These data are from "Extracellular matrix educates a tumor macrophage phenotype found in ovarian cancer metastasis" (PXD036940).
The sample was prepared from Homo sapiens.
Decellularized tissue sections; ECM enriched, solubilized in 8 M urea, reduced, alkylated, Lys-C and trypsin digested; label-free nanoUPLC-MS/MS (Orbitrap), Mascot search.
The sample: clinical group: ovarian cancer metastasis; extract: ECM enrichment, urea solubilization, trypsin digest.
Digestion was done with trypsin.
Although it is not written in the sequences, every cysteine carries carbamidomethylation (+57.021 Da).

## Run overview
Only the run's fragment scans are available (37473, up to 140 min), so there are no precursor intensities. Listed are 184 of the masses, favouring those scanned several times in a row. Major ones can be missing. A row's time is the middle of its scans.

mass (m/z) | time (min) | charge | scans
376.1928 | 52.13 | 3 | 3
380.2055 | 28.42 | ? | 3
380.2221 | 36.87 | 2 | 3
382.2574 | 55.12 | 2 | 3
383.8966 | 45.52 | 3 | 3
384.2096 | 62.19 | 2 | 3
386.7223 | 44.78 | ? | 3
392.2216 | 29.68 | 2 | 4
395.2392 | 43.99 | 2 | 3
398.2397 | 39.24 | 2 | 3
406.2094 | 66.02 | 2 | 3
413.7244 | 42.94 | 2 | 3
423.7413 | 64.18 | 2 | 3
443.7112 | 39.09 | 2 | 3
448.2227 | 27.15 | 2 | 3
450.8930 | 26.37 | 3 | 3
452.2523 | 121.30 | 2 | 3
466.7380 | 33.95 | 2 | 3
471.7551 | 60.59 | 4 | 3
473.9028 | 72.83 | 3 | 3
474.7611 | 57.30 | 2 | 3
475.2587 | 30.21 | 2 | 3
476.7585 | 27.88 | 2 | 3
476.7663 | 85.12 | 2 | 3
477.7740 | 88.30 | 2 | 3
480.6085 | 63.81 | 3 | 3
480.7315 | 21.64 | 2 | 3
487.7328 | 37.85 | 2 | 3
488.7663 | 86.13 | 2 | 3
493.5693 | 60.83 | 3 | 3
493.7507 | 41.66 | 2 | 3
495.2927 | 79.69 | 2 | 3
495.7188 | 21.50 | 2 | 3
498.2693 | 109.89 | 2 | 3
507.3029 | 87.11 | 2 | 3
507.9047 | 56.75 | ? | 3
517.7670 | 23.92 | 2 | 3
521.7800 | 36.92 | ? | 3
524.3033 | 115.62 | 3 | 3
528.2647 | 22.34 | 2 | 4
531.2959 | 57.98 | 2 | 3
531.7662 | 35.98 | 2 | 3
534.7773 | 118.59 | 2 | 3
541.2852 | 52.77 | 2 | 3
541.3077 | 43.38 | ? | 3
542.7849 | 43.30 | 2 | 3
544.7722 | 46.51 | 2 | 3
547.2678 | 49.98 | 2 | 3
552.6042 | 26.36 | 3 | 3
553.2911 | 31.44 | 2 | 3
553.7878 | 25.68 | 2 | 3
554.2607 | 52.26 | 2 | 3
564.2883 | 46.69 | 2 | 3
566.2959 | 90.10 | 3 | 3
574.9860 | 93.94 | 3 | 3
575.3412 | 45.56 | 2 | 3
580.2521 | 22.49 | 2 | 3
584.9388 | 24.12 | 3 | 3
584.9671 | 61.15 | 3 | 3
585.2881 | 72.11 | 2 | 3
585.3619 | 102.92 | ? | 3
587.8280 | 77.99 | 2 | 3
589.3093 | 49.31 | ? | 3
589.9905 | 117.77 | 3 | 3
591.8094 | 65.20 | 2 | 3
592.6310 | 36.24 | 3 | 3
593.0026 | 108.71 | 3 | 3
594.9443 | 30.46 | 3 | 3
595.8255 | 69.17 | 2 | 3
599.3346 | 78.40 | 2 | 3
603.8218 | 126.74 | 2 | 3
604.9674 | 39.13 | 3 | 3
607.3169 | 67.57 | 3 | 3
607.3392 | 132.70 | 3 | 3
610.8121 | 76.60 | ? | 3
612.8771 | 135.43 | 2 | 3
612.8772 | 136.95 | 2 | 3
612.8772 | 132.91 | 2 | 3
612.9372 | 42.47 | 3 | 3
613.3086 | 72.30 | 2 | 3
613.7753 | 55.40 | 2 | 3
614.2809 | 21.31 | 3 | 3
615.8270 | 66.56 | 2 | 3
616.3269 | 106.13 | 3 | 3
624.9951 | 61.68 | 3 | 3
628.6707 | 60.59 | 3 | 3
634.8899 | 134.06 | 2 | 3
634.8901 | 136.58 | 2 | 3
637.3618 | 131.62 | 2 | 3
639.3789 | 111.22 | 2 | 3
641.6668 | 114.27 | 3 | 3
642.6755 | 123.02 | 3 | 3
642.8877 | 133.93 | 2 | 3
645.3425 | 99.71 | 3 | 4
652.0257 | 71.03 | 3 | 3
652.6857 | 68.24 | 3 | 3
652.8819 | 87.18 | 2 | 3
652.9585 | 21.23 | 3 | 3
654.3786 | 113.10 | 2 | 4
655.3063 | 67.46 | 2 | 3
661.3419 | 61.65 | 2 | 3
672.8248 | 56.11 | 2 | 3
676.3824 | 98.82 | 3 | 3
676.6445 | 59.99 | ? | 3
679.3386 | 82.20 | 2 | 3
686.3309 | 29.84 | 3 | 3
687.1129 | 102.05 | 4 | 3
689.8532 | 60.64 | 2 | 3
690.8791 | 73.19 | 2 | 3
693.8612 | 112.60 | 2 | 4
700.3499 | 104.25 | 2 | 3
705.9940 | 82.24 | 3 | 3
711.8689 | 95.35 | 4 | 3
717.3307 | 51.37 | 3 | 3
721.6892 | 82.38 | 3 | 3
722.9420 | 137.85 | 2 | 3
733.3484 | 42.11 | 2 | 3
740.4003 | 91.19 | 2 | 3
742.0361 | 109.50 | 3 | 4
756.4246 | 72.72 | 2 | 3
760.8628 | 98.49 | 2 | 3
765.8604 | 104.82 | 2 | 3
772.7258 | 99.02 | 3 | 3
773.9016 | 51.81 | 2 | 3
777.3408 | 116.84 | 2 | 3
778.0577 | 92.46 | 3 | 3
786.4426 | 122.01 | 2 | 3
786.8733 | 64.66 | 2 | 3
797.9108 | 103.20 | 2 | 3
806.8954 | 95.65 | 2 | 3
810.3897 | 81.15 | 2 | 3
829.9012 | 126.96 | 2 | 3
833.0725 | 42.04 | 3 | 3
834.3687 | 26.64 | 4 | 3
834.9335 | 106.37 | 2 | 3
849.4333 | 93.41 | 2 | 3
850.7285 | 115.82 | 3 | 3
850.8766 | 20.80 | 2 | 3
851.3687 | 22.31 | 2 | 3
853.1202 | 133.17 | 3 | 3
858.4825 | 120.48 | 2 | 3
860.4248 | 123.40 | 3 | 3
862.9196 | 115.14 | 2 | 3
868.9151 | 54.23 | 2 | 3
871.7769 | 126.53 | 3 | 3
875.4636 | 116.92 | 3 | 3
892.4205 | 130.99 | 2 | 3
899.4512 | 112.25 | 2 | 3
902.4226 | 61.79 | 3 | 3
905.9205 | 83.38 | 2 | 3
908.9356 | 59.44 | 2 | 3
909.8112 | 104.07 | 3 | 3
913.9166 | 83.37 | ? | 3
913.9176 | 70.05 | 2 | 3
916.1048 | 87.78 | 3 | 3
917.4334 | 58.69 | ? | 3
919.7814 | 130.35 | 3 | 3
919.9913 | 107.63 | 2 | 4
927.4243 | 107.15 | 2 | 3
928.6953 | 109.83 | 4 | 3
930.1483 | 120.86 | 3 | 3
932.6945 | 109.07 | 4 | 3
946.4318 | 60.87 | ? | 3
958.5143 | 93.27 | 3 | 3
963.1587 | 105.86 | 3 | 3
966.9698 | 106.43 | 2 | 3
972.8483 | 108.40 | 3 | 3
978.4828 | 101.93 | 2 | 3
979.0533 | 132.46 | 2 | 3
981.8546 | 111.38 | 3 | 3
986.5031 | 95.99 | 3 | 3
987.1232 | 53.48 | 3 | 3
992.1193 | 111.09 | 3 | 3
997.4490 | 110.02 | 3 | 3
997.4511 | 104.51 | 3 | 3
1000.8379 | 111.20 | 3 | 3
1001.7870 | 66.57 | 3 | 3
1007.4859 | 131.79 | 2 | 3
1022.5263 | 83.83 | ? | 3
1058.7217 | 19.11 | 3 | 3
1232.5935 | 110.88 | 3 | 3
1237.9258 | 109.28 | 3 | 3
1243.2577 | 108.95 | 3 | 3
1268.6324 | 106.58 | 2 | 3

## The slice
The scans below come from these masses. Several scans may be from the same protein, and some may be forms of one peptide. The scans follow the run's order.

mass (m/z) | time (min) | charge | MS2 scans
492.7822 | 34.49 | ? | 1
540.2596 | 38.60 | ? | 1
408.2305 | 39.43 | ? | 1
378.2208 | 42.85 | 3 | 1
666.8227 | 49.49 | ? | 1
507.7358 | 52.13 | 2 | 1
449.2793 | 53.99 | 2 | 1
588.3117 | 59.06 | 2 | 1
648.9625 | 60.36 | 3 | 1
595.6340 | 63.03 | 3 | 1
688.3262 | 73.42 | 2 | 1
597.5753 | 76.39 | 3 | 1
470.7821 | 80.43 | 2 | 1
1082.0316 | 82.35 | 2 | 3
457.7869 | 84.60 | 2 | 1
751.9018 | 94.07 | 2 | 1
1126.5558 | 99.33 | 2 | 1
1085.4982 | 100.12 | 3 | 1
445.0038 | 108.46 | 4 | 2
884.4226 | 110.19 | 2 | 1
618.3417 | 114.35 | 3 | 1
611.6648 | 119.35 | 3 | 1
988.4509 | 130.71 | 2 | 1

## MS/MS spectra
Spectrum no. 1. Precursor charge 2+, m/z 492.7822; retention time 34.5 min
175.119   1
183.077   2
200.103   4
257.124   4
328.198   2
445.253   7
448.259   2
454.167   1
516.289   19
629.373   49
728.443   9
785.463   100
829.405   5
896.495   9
Leading candidate: AQGVLAAQAR
Probability: 99%
What each peak is:
- 175.119: y1
- 183.077: b2-17
- 200.103: b2
- 257.124: b3
- 445.253: y4
- 516.289: y5
- 629.373: y6
- 728.443: y7
- 785.463: y8
- 896.495: y9-17

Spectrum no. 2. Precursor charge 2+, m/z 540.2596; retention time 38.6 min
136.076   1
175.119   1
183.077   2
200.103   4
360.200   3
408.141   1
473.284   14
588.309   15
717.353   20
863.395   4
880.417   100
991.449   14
Leading candidate: AQYEDIANR
Probability: 99%
What each peak is:
- 136.076: Imm-Y
- 175.119: y1
- 183.077: b2-17
- 200.103: b2
- 360.200: y3
- 408.141: int. YED
- 473.284: y4
- 588.309: y5
- 717.353: y6
- 863.395: y7-17
- 880.417: y7
- 991.449: y8-17

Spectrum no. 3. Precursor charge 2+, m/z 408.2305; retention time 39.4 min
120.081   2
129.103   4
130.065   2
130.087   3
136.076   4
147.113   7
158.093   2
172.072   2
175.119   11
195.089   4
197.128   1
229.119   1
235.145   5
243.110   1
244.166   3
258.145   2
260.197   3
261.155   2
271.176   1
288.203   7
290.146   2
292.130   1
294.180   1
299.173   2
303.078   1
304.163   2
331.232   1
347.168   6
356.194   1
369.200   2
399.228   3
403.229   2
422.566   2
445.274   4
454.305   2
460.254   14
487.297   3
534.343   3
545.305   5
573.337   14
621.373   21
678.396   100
Leading candidate: HGSFLVR
Probability: 60%
Runners-up: another sequence or form, 40%
What each peak is:
- 120.081: Imm-F
- 158.093: y1-17
- 175.119: y1
- 195.089: b2
- 292.130: int. GSF
- 399.228: parent-18^2
- 534.343: y4
- 621.373: y5
- 678.396: y6

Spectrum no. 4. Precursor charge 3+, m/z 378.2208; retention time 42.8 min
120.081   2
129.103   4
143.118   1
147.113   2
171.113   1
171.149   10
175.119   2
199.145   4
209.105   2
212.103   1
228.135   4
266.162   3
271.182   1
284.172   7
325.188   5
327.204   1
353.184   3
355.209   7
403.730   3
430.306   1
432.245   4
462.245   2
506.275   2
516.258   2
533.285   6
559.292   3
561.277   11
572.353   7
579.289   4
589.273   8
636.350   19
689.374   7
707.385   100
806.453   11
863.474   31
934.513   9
Leading candidate: VVAGVAN(-nh3)ALAHK
Probability: 70%
Runners-up: another sequence or form, 30%
What each peak is:
- 129.103: y1-18
- 143.118: int. VA-28
- 147.113: y1
- 171.113: int. VA
- 171.149: a2
- 199.145: b2
- 209.105: int. AH
- 228.135: int. VAG
- 266.162: y2-18
- 284.172: y2
- 327.204: b4
- 353.184: int. AN(-nh3)AL
- 355.209: y3
- 403.730: y8^2
- 432.245: y9^2
- 636.350: y6
- 707.385: y7
- 806.453: y8
- 863.474: y9
- 934.513: y10

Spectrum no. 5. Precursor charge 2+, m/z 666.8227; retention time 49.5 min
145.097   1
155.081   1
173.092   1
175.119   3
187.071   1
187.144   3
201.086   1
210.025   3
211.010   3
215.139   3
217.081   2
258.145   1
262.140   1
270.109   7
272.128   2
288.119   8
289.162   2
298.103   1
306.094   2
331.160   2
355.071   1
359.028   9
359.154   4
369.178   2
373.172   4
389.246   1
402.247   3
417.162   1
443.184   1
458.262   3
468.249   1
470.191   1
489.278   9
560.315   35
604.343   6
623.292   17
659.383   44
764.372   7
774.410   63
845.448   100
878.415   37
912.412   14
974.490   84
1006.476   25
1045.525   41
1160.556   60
Leading candidate: ATDAEADVASLNR
Probability: 99%
What each peak is:
- 145.097: a2
- 155.081: b2-18
- 173.092: b2
- 175.119: y1
- 187.071: int. DA
- 201.086: int. AE
- 217.081: int. TD
- 258.145: int. VAS
- 270.109: b3-18
- 288.119: b3
- 289.162: y2
- 331.160: a4
- 359.154: b4
- 373.172: int. DVAS
- 402.247: y3
- 417.162: int. TDAE
- 470.191: b5-18
- 489.278: y4
- 560.315: y5
- 659.383: y6
- 774.410: y7
- 845.448: y8
- 974.490: y9
- 1045.525: y10
- 1160.556: y11

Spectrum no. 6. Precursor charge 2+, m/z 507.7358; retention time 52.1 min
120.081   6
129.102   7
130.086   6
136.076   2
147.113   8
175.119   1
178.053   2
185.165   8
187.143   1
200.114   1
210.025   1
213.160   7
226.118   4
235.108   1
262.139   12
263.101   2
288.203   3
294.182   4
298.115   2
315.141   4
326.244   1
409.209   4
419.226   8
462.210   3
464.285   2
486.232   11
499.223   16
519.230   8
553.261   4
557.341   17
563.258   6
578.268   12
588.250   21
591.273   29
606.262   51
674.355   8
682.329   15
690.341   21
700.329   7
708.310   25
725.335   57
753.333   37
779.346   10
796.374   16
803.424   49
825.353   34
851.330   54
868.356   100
Leading candidate: (carb)-RDFGSFDK
Probability: 85%
Runners-up: another sequence or form, 15%
What each peak is:
- 120.081: Imm-F
- 129.102: y1-18
- 130.086: y1-17
- 147.113: y1
- 200.114: b1
- 235.108: int. SF
- 262.139: y2
- 263.101: int. DF
- 298.115: b2-17
- 315.141: b2
- 409.209: y3
- 462.210: b3
- 499.223: parent-17^2
- 519.230: b4
- 553.261: y5
- 578.268: a5
- 588.250: b5-18
- 606.262: b5
- 700.329: y6
- 725.335: a6
- 753.333: b6
- 851.330: b7-17
- 868.356: b7

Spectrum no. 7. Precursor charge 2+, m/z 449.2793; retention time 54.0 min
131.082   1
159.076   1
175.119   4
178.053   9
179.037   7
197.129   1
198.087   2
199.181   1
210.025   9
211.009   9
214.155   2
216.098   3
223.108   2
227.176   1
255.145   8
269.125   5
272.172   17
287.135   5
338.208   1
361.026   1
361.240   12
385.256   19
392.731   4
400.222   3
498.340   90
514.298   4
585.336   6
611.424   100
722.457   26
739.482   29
Leading candidate: ASQIIIPR
Probability: 99%
What each peak is:
- 131.082: a2
- 159.076: b2
- 175.119: y1
- 198.087: int. SQ-18
- 199.181: int. II-28
- 216.098: int. SQ
- 227.176: int. II
- 255.145: y2-17
- 269.125: b3-18
- 272.172: y2
- 287.135: b3
- 385.256: y3
- 400.222: b4
- 498.340: y4
- 611.424: y5
- 722.457: y6-17
- 739.482: y6

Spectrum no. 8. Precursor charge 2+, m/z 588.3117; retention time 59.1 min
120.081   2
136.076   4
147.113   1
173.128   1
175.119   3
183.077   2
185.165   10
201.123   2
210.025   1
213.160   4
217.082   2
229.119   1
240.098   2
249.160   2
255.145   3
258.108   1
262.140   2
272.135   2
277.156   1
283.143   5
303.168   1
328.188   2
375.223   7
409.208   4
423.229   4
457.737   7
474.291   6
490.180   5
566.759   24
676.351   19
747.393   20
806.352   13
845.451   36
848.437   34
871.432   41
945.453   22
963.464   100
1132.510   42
Leading candidate: VLDTASDVLDK
Probability: 99%
What each peak is:
- 147.113: y1
- 185.165: a2
- 201.123: int. LD-28
- 213.160: b2
- 217.082: int. DT
- 229.119: int. LD
- 262.140: y2
- 328.188: b3
- 375.223: y3
- 474.291: y4
- 676.351: y6
- 747.393: y7
- 848.437: y8
- 945.453: y9-18
- 963.464: y9

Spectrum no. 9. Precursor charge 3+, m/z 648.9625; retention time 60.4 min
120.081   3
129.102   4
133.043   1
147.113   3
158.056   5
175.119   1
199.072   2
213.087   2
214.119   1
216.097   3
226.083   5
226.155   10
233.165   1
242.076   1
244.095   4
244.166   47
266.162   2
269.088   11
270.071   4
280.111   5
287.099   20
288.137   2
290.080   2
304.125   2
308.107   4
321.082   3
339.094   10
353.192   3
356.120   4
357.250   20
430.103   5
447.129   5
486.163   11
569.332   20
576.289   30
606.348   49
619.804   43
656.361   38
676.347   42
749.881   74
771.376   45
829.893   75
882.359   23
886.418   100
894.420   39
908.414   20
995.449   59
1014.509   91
Leading candidate: (carb)-NECFLSHKDDSPDLPK
Probability: 60%
Runners-up: another sequence or form, 40%
What each peak is:
- 120.081: Imm-F
- 129.102: y1-18
- 133.043: Imm-C(cam)
- 147.113: y1
- 158.056: b1
- 213.087: int. PD
- 226.155: y2-18
- 244.166: y2
- 266.162: int. HK
- 269.088: b2-18
- 270.071: b2-17
- 280.111: int. CF-28
- 287.099: b2
- 290.080: int. EC
- 308.107: int. CF
- 353.192: int. SHK
- 357.250: y3
- 430.103: b3-17
- 447.129: b3
- 569.332: y5
- 576.289: y10^2
- 619.804: y11^2
- 656.361: y6
- 676.347: y12^2
- 749.881: y13^2
- 829.893: y14^2
- 886.418: y8
- 894.420: y15^2
- 1014.509: y9

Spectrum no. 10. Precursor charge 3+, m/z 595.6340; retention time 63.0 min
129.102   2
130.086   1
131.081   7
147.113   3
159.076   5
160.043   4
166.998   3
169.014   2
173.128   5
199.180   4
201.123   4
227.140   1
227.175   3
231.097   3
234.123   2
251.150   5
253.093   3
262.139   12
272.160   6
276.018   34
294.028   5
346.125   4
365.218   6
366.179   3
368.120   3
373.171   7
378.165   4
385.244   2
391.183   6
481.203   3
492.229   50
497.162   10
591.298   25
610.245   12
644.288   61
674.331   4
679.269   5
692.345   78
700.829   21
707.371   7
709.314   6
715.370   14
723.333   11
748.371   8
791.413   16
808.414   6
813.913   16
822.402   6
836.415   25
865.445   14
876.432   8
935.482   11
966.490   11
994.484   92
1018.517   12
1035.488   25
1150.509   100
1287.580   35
Leading candidate: SALILHDDEVTVTEDK
Probability: 99%
What each peak is:
- 129.102: y1-18
- 130.086: y1-17
- 131.081: a2
- 147.113: y1
- 159.076: b2
- 173.128: int. VT-28
- 199.180: int. LI-28
- 201.123: int. VT
- 227.175: int. LI
- 231.097: int. TE
- 251.150: int. LH
- 253.093: int. HD
- 262.139: y2
- 272.160: b3
- 346.125: int. TED
- 366.179: int. LHD
- 368.120: int. HDD
- 373.171: y3-18
- 385.244: b4
- 391.183: y3
- 481.203: int. LHDD
- 492.229: y4
- 497.162: int. HDDE
- 591.298: y5
- 644.288: y11^2
- 674.331: y6-18
- 692.345: y6
- 700.829: y12^2
- 748.371: y13-18^2
- 791.413: y7
- 813.913: y14^2
- 865.445: b8
- 966.490: a9
- 994.484: b9
- 1035.488: y9
- 1150.509: y10
- 1287.580: y11

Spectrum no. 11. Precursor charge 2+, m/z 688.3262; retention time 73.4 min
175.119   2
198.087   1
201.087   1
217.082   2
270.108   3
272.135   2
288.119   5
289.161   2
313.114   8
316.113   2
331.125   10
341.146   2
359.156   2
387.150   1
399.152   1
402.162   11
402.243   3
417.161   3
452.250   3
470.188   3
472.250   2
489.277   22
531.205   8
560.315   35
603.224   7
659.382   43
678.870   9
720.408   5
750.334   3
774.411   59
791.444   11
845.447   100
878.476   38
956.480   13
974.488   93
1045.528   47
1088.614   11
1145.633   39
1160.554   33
Compared with scan 5, the neutral mass is about 43.01 Da heavier. Shared peaks include scan 5's y4, y5, y6, y7, y8, y9, y10 and y11. Moved by the same mass: scan 5's b3 to 331.125, b4 to 402.162.
Leading candidate: (carb)-ATDAEADVASLNR
Probability: 85%
Runners-up: another sequence or form, 15%
What each peak is:
- 175.119: y1
- 198.087: b2-18
- 201.087: int. AE
- 217.082: int. TD
- 270.108: int. TDA-18
- 272.135: y2-17
- 288.119: int. TDA
- 289.161: y2
- 313.114: b3-18
- 316.113: int. DAE
- 331.125: b3
- 387.150: int. DAEA
- 402.162: b4
- 402.243: y3
- 417.161: int. TDAE
- 472.250: y4-17
- 489.277: y4
- 531.205: b5
- 560.315: y5
- 659.382: y6
- 774.411: y7
- 845.447: y8
- 956.480: y9-18
- 974.488: y9
- 1045.528: y10
- 1160.554: y11

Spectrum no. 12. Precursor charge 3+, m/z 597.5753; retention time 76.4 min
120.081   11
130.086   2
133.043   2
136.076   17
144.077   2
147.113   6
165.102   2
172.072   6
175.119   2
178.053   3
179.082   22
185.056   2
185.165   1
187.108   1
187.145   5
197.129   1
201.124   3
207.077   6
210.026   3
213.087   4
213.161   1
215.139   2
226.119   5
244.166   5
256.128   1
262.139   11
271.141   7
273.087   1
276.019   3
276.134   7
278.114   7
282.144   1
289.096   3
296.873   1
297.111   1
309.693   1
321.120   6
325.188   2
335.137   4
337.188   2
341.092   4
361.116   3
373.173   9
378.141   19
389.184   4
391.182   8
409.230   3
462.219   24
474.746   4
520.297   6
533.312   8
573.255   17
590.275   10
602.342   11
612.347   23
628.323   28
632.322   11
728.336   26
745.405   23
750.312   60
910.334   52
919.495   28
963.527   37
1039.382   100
Leading candidate: (carb)-YNGVFQECCQAEDK
Probability: 85%
Runners-up: another sequence or form, 15%
What each peak is:
- 120.081: Imm-F
- 130.086: y1-17
- 133.043: Imm-C(cam)
- 136.076: Imm-Y
- 144.077: int. NG-28
- 147.113: y1
- 172.072: int. NG
- 179.082: a1
- 207.077: b1
- 262.139: y2
- 271.141: int. NGV
- 276.134: int. FQ
- 289.096: int. CQ
- 321.120: b2
- 361.116: b3-17
- 373.173: y3-18
- 378.141: b3
- 391.182: y3
- 462.219: y4
- 573.255: y5-17
- 590.275: y5
- 750.312: y6
- 910.334: y7
- 1039.382: y8

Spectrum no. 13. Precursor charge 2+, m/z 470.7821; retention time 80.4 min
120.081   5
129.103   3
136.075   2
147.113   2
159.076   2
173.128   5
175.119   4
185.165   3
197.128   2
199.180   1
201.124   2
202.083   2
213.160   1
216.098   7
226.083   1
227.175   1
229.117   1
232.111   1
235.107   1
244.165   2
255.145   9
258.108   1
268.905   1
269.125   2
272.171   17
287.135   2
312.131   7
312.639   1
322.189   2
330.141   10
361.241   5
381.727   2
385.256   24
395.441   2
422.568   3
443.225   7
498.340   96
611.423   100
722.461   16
Compared with scan 7, the neutral mass is about 43.01 Da heavier. Shared peaks include that scan's y1, y2, y3, y4 and y5. Moved by the same mass: scan 7's b2 to 202.083, b3 to 330.141, b4 to 443.225.
Leading candidate: (carb)-ASQIIIPR
Probability: 90%
What each peak is:
- 175.119: y1
- 199.180: int. II-28
- 202.083: b2
- 216.098: int. SQ
- 227.175: int. II
- 255.145: y2-17
- 272.171: y2
- 312.131: b3-18
- 330.141: b3
- 385.256: y3
- 443.225: b4
- 498.340: y4
- 611.423: y5
- 722.461: y6-17

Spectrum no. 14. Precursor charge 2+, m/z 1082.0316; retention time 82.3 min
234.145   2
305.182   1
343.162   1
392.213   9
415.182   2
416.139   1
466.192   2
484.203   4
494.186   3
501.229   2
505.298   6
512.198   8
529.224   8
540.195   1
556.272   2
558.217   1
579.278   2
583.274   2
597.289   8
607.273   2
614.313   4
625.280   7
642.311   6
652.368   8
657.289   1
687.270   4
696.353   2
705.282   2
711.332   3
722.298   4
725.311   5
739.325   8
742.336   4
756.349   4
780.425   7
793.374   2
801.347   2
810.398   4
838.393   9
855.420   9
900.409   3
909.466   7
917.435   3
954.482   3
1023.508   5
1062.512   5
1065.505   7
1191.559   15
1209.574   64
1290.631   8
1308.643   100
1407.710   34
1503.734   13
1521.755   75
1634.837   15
Leading candidate: LGEDNINVVEGNEQFISASK
Probability: 99%
What each peak is:
- 234.145: y2
- 305.182: y3
- 343.162: int. DNI
- 392.213: y4
- 415.182: b4
- 416.139: int. GEDN
- 501.229: a5
- 505.298: y5
- 512.198: b5-17
- 529.224: b5
- 614.313: a6
- 625.280: b6-17
- 642.311: b6
- 652.368: y6
- 739.325: b7-17
- 756.349: b7
- 780.425: y7
- 838.393: b8-17
- 855.420: b8
- 909.466: y8
- 954.482: b9
- 1023.508: y9
- 1062.512: y10-18
- 1191.559: y11-18
- 1209.574: y11
- 1290.631: y12-18
- 1308.643: y12
- 1407.710: y13
- 1503.734: y14-18
- 1521.755: y14
- 1634.837: y15

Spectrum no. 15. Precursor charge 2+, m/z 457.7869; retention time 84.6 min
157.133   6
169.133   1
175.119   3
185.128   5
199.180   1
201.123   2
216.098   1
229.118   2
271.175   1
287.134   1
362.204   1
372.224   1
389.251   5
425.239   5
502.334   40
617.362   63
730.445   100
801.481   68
Leading candidate: LALN(deam)LTLR
Probability: 99%
What each peak is:
- 157.133: a2
- 175.119: y1
- 185.128: b2
- 201.123: int. LN(deam)-28
- 229.118: int. LN(deam)
- 271.175: y2-17
- 372.224: y3-17
- 389.251: y3
- 502.334: y4
- 617.362: y5
- 730.445: y6
- 801.481: y7

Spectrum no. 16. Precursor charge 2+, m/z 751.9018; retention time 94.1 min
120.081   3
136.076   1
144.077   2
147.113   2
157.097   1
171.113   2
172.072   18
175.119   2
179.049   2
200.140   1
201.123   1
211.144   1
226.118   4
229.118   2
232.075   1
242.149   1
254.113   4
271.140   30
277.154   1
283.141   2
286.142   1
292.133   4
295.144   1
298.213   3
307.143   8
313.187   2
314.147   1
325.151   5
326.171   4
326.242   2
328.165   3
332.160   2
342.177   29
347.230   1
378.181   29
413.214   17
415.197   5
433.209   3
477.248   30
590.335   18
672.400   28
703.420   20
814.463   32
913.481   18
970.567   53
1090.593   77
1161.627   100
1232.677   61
Leading candidate: (carb)-QVAASTAQLLVACK
Probability: 90%
What each peak is:
- 144.077: a1
- 147.113: y1
- 171.113: int. VA
- 172.072: b1
- 232.075: int. AC
- 242.149: int. QL
- 254.113: b2-17
- 271.140: b2
- 307.143: y2
- 313.187: int. AQL
- 325.151: b3-17
- 326.242: int. LLV
- 342.177: b3
- 378.181: y3
- 413.214: b4
- 477.248: y4
- 590.335: y5
- 703.420: y6
- 913.481: b9
- 1090.593: y10
- 1161.627: y11
- 1232.677: y12

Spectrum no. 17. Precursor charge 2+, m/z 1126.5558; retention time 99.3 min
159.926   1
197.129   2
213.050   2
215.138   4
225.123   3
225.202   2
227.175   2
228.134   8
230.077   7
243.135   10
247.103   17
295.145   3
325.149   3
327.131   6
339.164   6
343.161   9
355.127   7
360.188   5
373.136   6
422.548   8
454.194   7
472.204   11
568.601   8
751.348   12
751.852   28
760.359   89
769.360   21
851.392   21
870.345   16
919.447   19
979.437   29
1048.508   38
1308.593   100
Leading candidate: EENVEIHQTLDQTLLELNN
Probability: 90%
What each peak is:
- 197.129: int. TL-18
- 215.138: int. TL
- 225.123: int. EI-18
- 227.175: int. LL
- 228.134: int. LN
- 230.077: y2-17
- 243.135: int. EI
- 247.103: y2
- 343.161: y3-17
- 355.127: b3-18
- 360.188: y3
- 373.136: b3
- 454.194: b4-18
- 472.204: b4
- 760.359: b13-18^2
- 769.360: b13^2
- 851.392: b7

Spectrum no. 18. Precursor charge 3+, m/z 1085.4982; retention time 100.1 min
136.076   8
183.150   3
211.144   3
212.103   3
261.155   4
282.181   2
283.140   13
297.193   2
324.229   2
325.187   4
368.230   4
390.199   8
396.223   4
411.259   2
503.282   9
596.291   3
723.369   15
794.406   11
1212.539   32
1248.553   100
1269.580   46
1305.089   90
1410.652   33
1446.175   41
Leading candidate: PILSDSSCKSAYP(ox)GQITSNMFCAGYLEGGK
Probability: 75%
Runners-up: PILSDSSCKSAYPGQITSNM(ox)FCAGYLEGGK, 10%
Localization is not certain.
What each peak is, assuming the first:
- 136.076: Imm-Y
- 183.150: a2
- 211.144: b2
- 261.155: y3
- 324.229: b3
- 390.199: y4
- 411.259: b4
- 503.282: y5
- 723.369: y7
- 794.406: y8

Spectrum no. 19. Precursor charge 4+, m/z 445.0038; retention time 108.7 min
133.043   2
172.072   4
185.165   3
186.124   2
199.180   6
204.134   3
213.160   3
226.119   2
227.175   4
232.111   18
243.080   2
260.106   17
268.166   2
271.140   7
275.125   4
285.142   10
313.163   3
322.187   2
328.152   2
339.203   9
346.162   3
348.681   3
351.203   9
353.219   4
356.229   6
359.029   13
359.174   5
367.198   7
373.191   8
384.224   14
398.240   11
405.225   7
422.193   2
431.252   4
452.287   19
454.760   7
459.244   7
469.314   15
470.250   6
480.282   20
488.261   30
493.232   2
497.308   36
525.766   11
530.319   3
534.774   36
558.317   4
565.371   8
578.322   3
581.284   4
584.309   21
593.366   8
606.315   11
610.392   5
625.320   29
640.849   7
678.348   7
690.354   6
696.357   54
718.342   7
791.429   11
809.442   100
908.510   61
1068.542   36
Leading candidate: LLGNVLVCVLAHHFGK
Probability: 99%
What each peak is:
- 133.043: Imm-C(cam)
- 172.072: int. GN
- 185.165: int. VL-28
- 186.124: y2-18
- 199.180: a2
- 204.134: y2
- 213.160: int. VL
- 227.175: b2
- 232.111: int. VC-28
- 260.106: int. VC
- 271.140: int. GNV
- 275.125: int. HH
- 313.163: y5^2
- 322.187: int. LAH
- 346.162: int. AHH
- 348.681: y6^2
- 351.203: y3
- 359.174: int. VCV
- 373.191: int. LVC
- 384.224: int. LGNV
- 398.240: b4
- 405.225: y7^2
- 422.193: int. HHF
- 454.760: y8^2
- 459.244: int. LAHH
- 469.314: a5
- 470.250: y4-18
- 480.282: b5-17
- 488.261: y4
- 493.232: int. AHHF
- 497.308: b5
- 534.774: y9^2
- 584.309: y10^2
- 593.366: b6-17
- 610.392: b6
- 625.320: y5
- 640.849: y11^2
- 696.357: y6
- 809.442: y7
- 908.510: y8
- 1068.542: y9

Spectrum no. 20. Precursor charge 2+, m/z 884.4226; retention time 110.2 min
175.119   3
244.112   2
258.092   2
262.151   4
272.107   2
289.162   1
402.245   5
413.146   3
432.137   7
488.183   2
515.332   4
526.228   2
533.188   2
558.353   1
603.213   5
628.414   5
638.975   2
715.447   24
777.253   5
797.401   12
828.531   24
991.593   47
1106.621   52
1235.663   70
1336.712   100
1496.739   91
Leading candidate: (carb)-MPCTEDYLSLILNR
Probability: 90%
What each peak is:
- 175.119: y1
- 244.112: a2
- 258.092: int. PC
- 272.107: b2
- 289.162: y2
- 402.245: y3
- 432.137: b3
- 488.183: int. PCTE
- 515.332: y4
- 533.188: b4
- 603.213: int. PCTED
- 628.414: y5
- 715.447: y6
- 777.253: b6
- 797.401: y13^2
- 828.531: y7
- 991.593: y8
- 1106.621: y9
- 1235.663: y10
- 1336.712: y11
- 1496.739: y12

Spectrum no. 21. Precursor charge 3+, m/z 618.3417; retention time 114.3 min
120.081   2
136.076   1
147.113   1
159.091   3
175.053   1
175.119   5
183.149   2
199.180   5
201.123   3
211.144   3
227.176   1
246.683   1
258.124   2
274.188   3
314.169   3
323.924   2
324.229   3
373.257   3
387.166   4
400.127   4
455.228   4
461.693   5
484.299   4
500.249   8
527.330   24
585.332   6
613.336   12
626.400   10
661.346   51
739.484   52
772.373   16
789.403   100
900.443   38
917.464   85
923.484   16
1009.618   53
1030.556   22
Leading candidate: WAELLPLLQQCQVVR
Probability: 99%
What each peak is:
- 159.091: Imm-W
- 175.119: y1
- 183.149: int. LP-28
- 199.180: int. LL-28
- 211.144: int. LP
- 227.176: int. LL
- 258.124: b2
- 274.188: y2
- 314.169: int. AEL
- 324.229: int. LLP
- 373.257: y3
- 387.166: b3
- 500.249: b4
- 613.336: b5
- 661.346: y5
- 772.373: y6-17
- 789.403: y6
- 900.443: y7-17
- 917.464: y7
- 1030.556: y8

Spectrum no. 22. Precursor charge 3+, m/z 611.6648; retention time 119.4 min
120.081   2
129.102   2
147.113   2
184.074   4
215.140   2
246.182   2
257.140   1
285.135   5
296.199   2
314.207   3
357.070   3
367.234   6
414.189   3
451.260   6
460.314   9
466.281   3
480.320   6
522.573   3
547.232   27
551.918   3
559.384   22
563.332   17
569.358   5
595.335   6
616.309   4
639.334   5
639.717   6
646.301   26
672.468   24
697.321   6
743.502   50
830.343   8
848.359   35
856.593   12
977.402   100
Leading candidate: HFFN(deam)VSDELALVTIVK
Probability: 98%
What each peak is:
- 120.081: Imm-F
- 129.102: y1-18
- 147.113: y1
- 215.140: int. TI
- 246.182: y2
- 257.140: a2
- 285.135: b2
- 296.199: int. LVT-18
- 314.207: int. LVT
- 414.189: b3-18
- 460.314: y4
- 547.232: b4
- 559.384: y5
- 646.301: b5
- 672.468: y6
- 743.502: y7
- 830.343: b7-18
- 848.359: b7
- 856.593: y8
- 977.402: b8

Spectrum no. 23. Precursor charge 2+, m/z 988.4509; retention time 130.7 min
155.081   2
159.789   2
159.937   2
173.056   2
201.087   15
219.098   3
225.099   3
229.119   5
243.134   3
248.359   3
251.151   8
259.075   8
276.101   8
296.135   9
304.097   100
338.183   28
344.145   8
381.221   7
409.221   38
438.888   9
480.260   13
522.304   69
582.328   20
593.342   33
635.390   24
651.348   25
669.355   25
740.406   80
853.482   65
Leading candidate: DGMLDDEEFALASHLIEA
Probability: 90%
What each peak is:
- 173.056: b2
- 201.087: y2-18
- 219.098: y2
- 225.099: int. SH
- 229.119: int. LD
- 243.134: int. IE
- 251.151: int. HL
- 276.101: a3
- 296.135: int. ASH
- 304.097: b3
- 338.183: int. SHL
- 344.145: int. LDD
- 409.221: int. LASH
- 582.328: y5
- 651.348: y6-18
- 669.355: y6
- 853.482: y8

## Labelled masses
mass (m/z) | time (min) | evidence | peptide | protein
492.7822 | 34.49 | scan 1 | AQGVLAAQAR | LAMB2
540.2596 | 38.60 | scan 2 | AQYEDIANR | KRT8 (or a close relative)
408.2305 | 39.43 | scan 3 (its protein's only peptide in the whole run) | HGSFLVR (uncertain) | PTPN11, if the peptide is right (rests on one peptide)
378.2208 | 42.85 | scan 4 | VVAGVAN(-nh3)ALAHK (uncertain) | HBB (or a close relative), if the peptide is right
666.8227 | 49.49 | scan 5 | ATDAEADVASLNR | TPM2 (or a close relative)
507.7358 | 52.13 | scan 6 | (carb)-RDFGSFDK | SOD2
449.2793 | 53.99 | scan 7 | ASQIIIPR | ITGA1
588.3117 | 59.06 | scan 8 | VLDTASDVLDK | TLN1
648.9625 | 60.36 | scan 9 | (carb)-NECFLSHKDDSPDLPK (uncertain) | ALB of Bos taurus, a contaminant, if the peptide is right
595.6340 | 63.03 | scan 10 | SALILHDDEVTVTEDK | RPLP1
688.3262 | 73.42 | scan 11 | (carb)-ATDAEADVASLNR | TPM2 (or a close relative)
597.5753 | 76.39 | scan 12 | (carb)-YNGVFQECCQAEDK | ALB of Bos taurus, a contaminant
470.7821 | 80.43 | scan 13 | (carb)-ASQIIIPR | ITGA1
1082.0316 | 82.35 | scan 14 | LGEDNINVVEGNEQFISASK | PRSS1 of Bos taurus, a contaminant
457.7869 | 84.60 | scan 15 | LALN(deam)LTLR | LAMB2
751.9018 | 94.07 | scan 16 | (carb)-QVAASTAQLLVACK | TLN1 (or a close relative)
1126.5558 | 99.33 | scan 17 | EENVEIHQTLDQTLLELNN | TPM2 (or a close relative)
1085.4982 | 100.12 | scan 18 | PILSDSSCKSAYP(ox)GQITSNMFCAGYLEGGK (site uncertain) | PRSS1 of Bos taurus, a contaminant
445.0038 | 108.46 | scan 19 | LLGNVLVCVLAHHFGK | HBB (or a close relative)
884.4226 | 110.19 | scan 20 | (carb)-MPCTEDYLSLILNR | ALB of Bos taurus, a contaminant
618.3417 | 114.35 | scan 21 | WAELLPLLQQCQVVR | RNH1
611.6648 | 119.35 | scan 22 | HFFN(deam)VSDELALVTIVK | ITGA1
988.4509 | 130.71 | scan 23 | DGMLDDEEFALASHLIEA | EHD2

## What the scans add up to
- Scans 1 and 15: 2 peptides of Laminin subunit beta-2 (LAMB2, P55268). These scans cover residues 1305-1312 and 1721-1730 of its 1798 residues.
- Scans 5, 11 and 17: 2 peptides of Isoform 2 of Tropomyosin beta chain (TPM2, P07951-2). These scans cover residues 78-90 and 265-283 of its 284 residues. Each could also come from a close relative.
- Scans 7, 13 and 22: 2 peptides of Integrin alpha-1 (ITGA1, P56199). These scans cover residues 338-353 and 410-417 of its 1179 residues.
- Scans 8 and 16: 2 peptides of Talin-1 (TLN1, Q9Y490). These scans cover residues 1151-1161 and 2430-2443 of its 2541 residues. 1 of the peptides could also come from a close relative.
- Scans 12 and 20: 2 peptides of Albumin (ALB, P02769, Bos taurus), a common contaminant. These scans cover residues 184-197 and 469-482 of its 607 residues. Scan 9 may belong here too.
- Scans 14 and 18: 2 peptides of Serine protease 1 (PRSS1, P00760, Bos taurus), a common contaminant. These scans cover residues 73-92 and 164-193 of its 246 residues.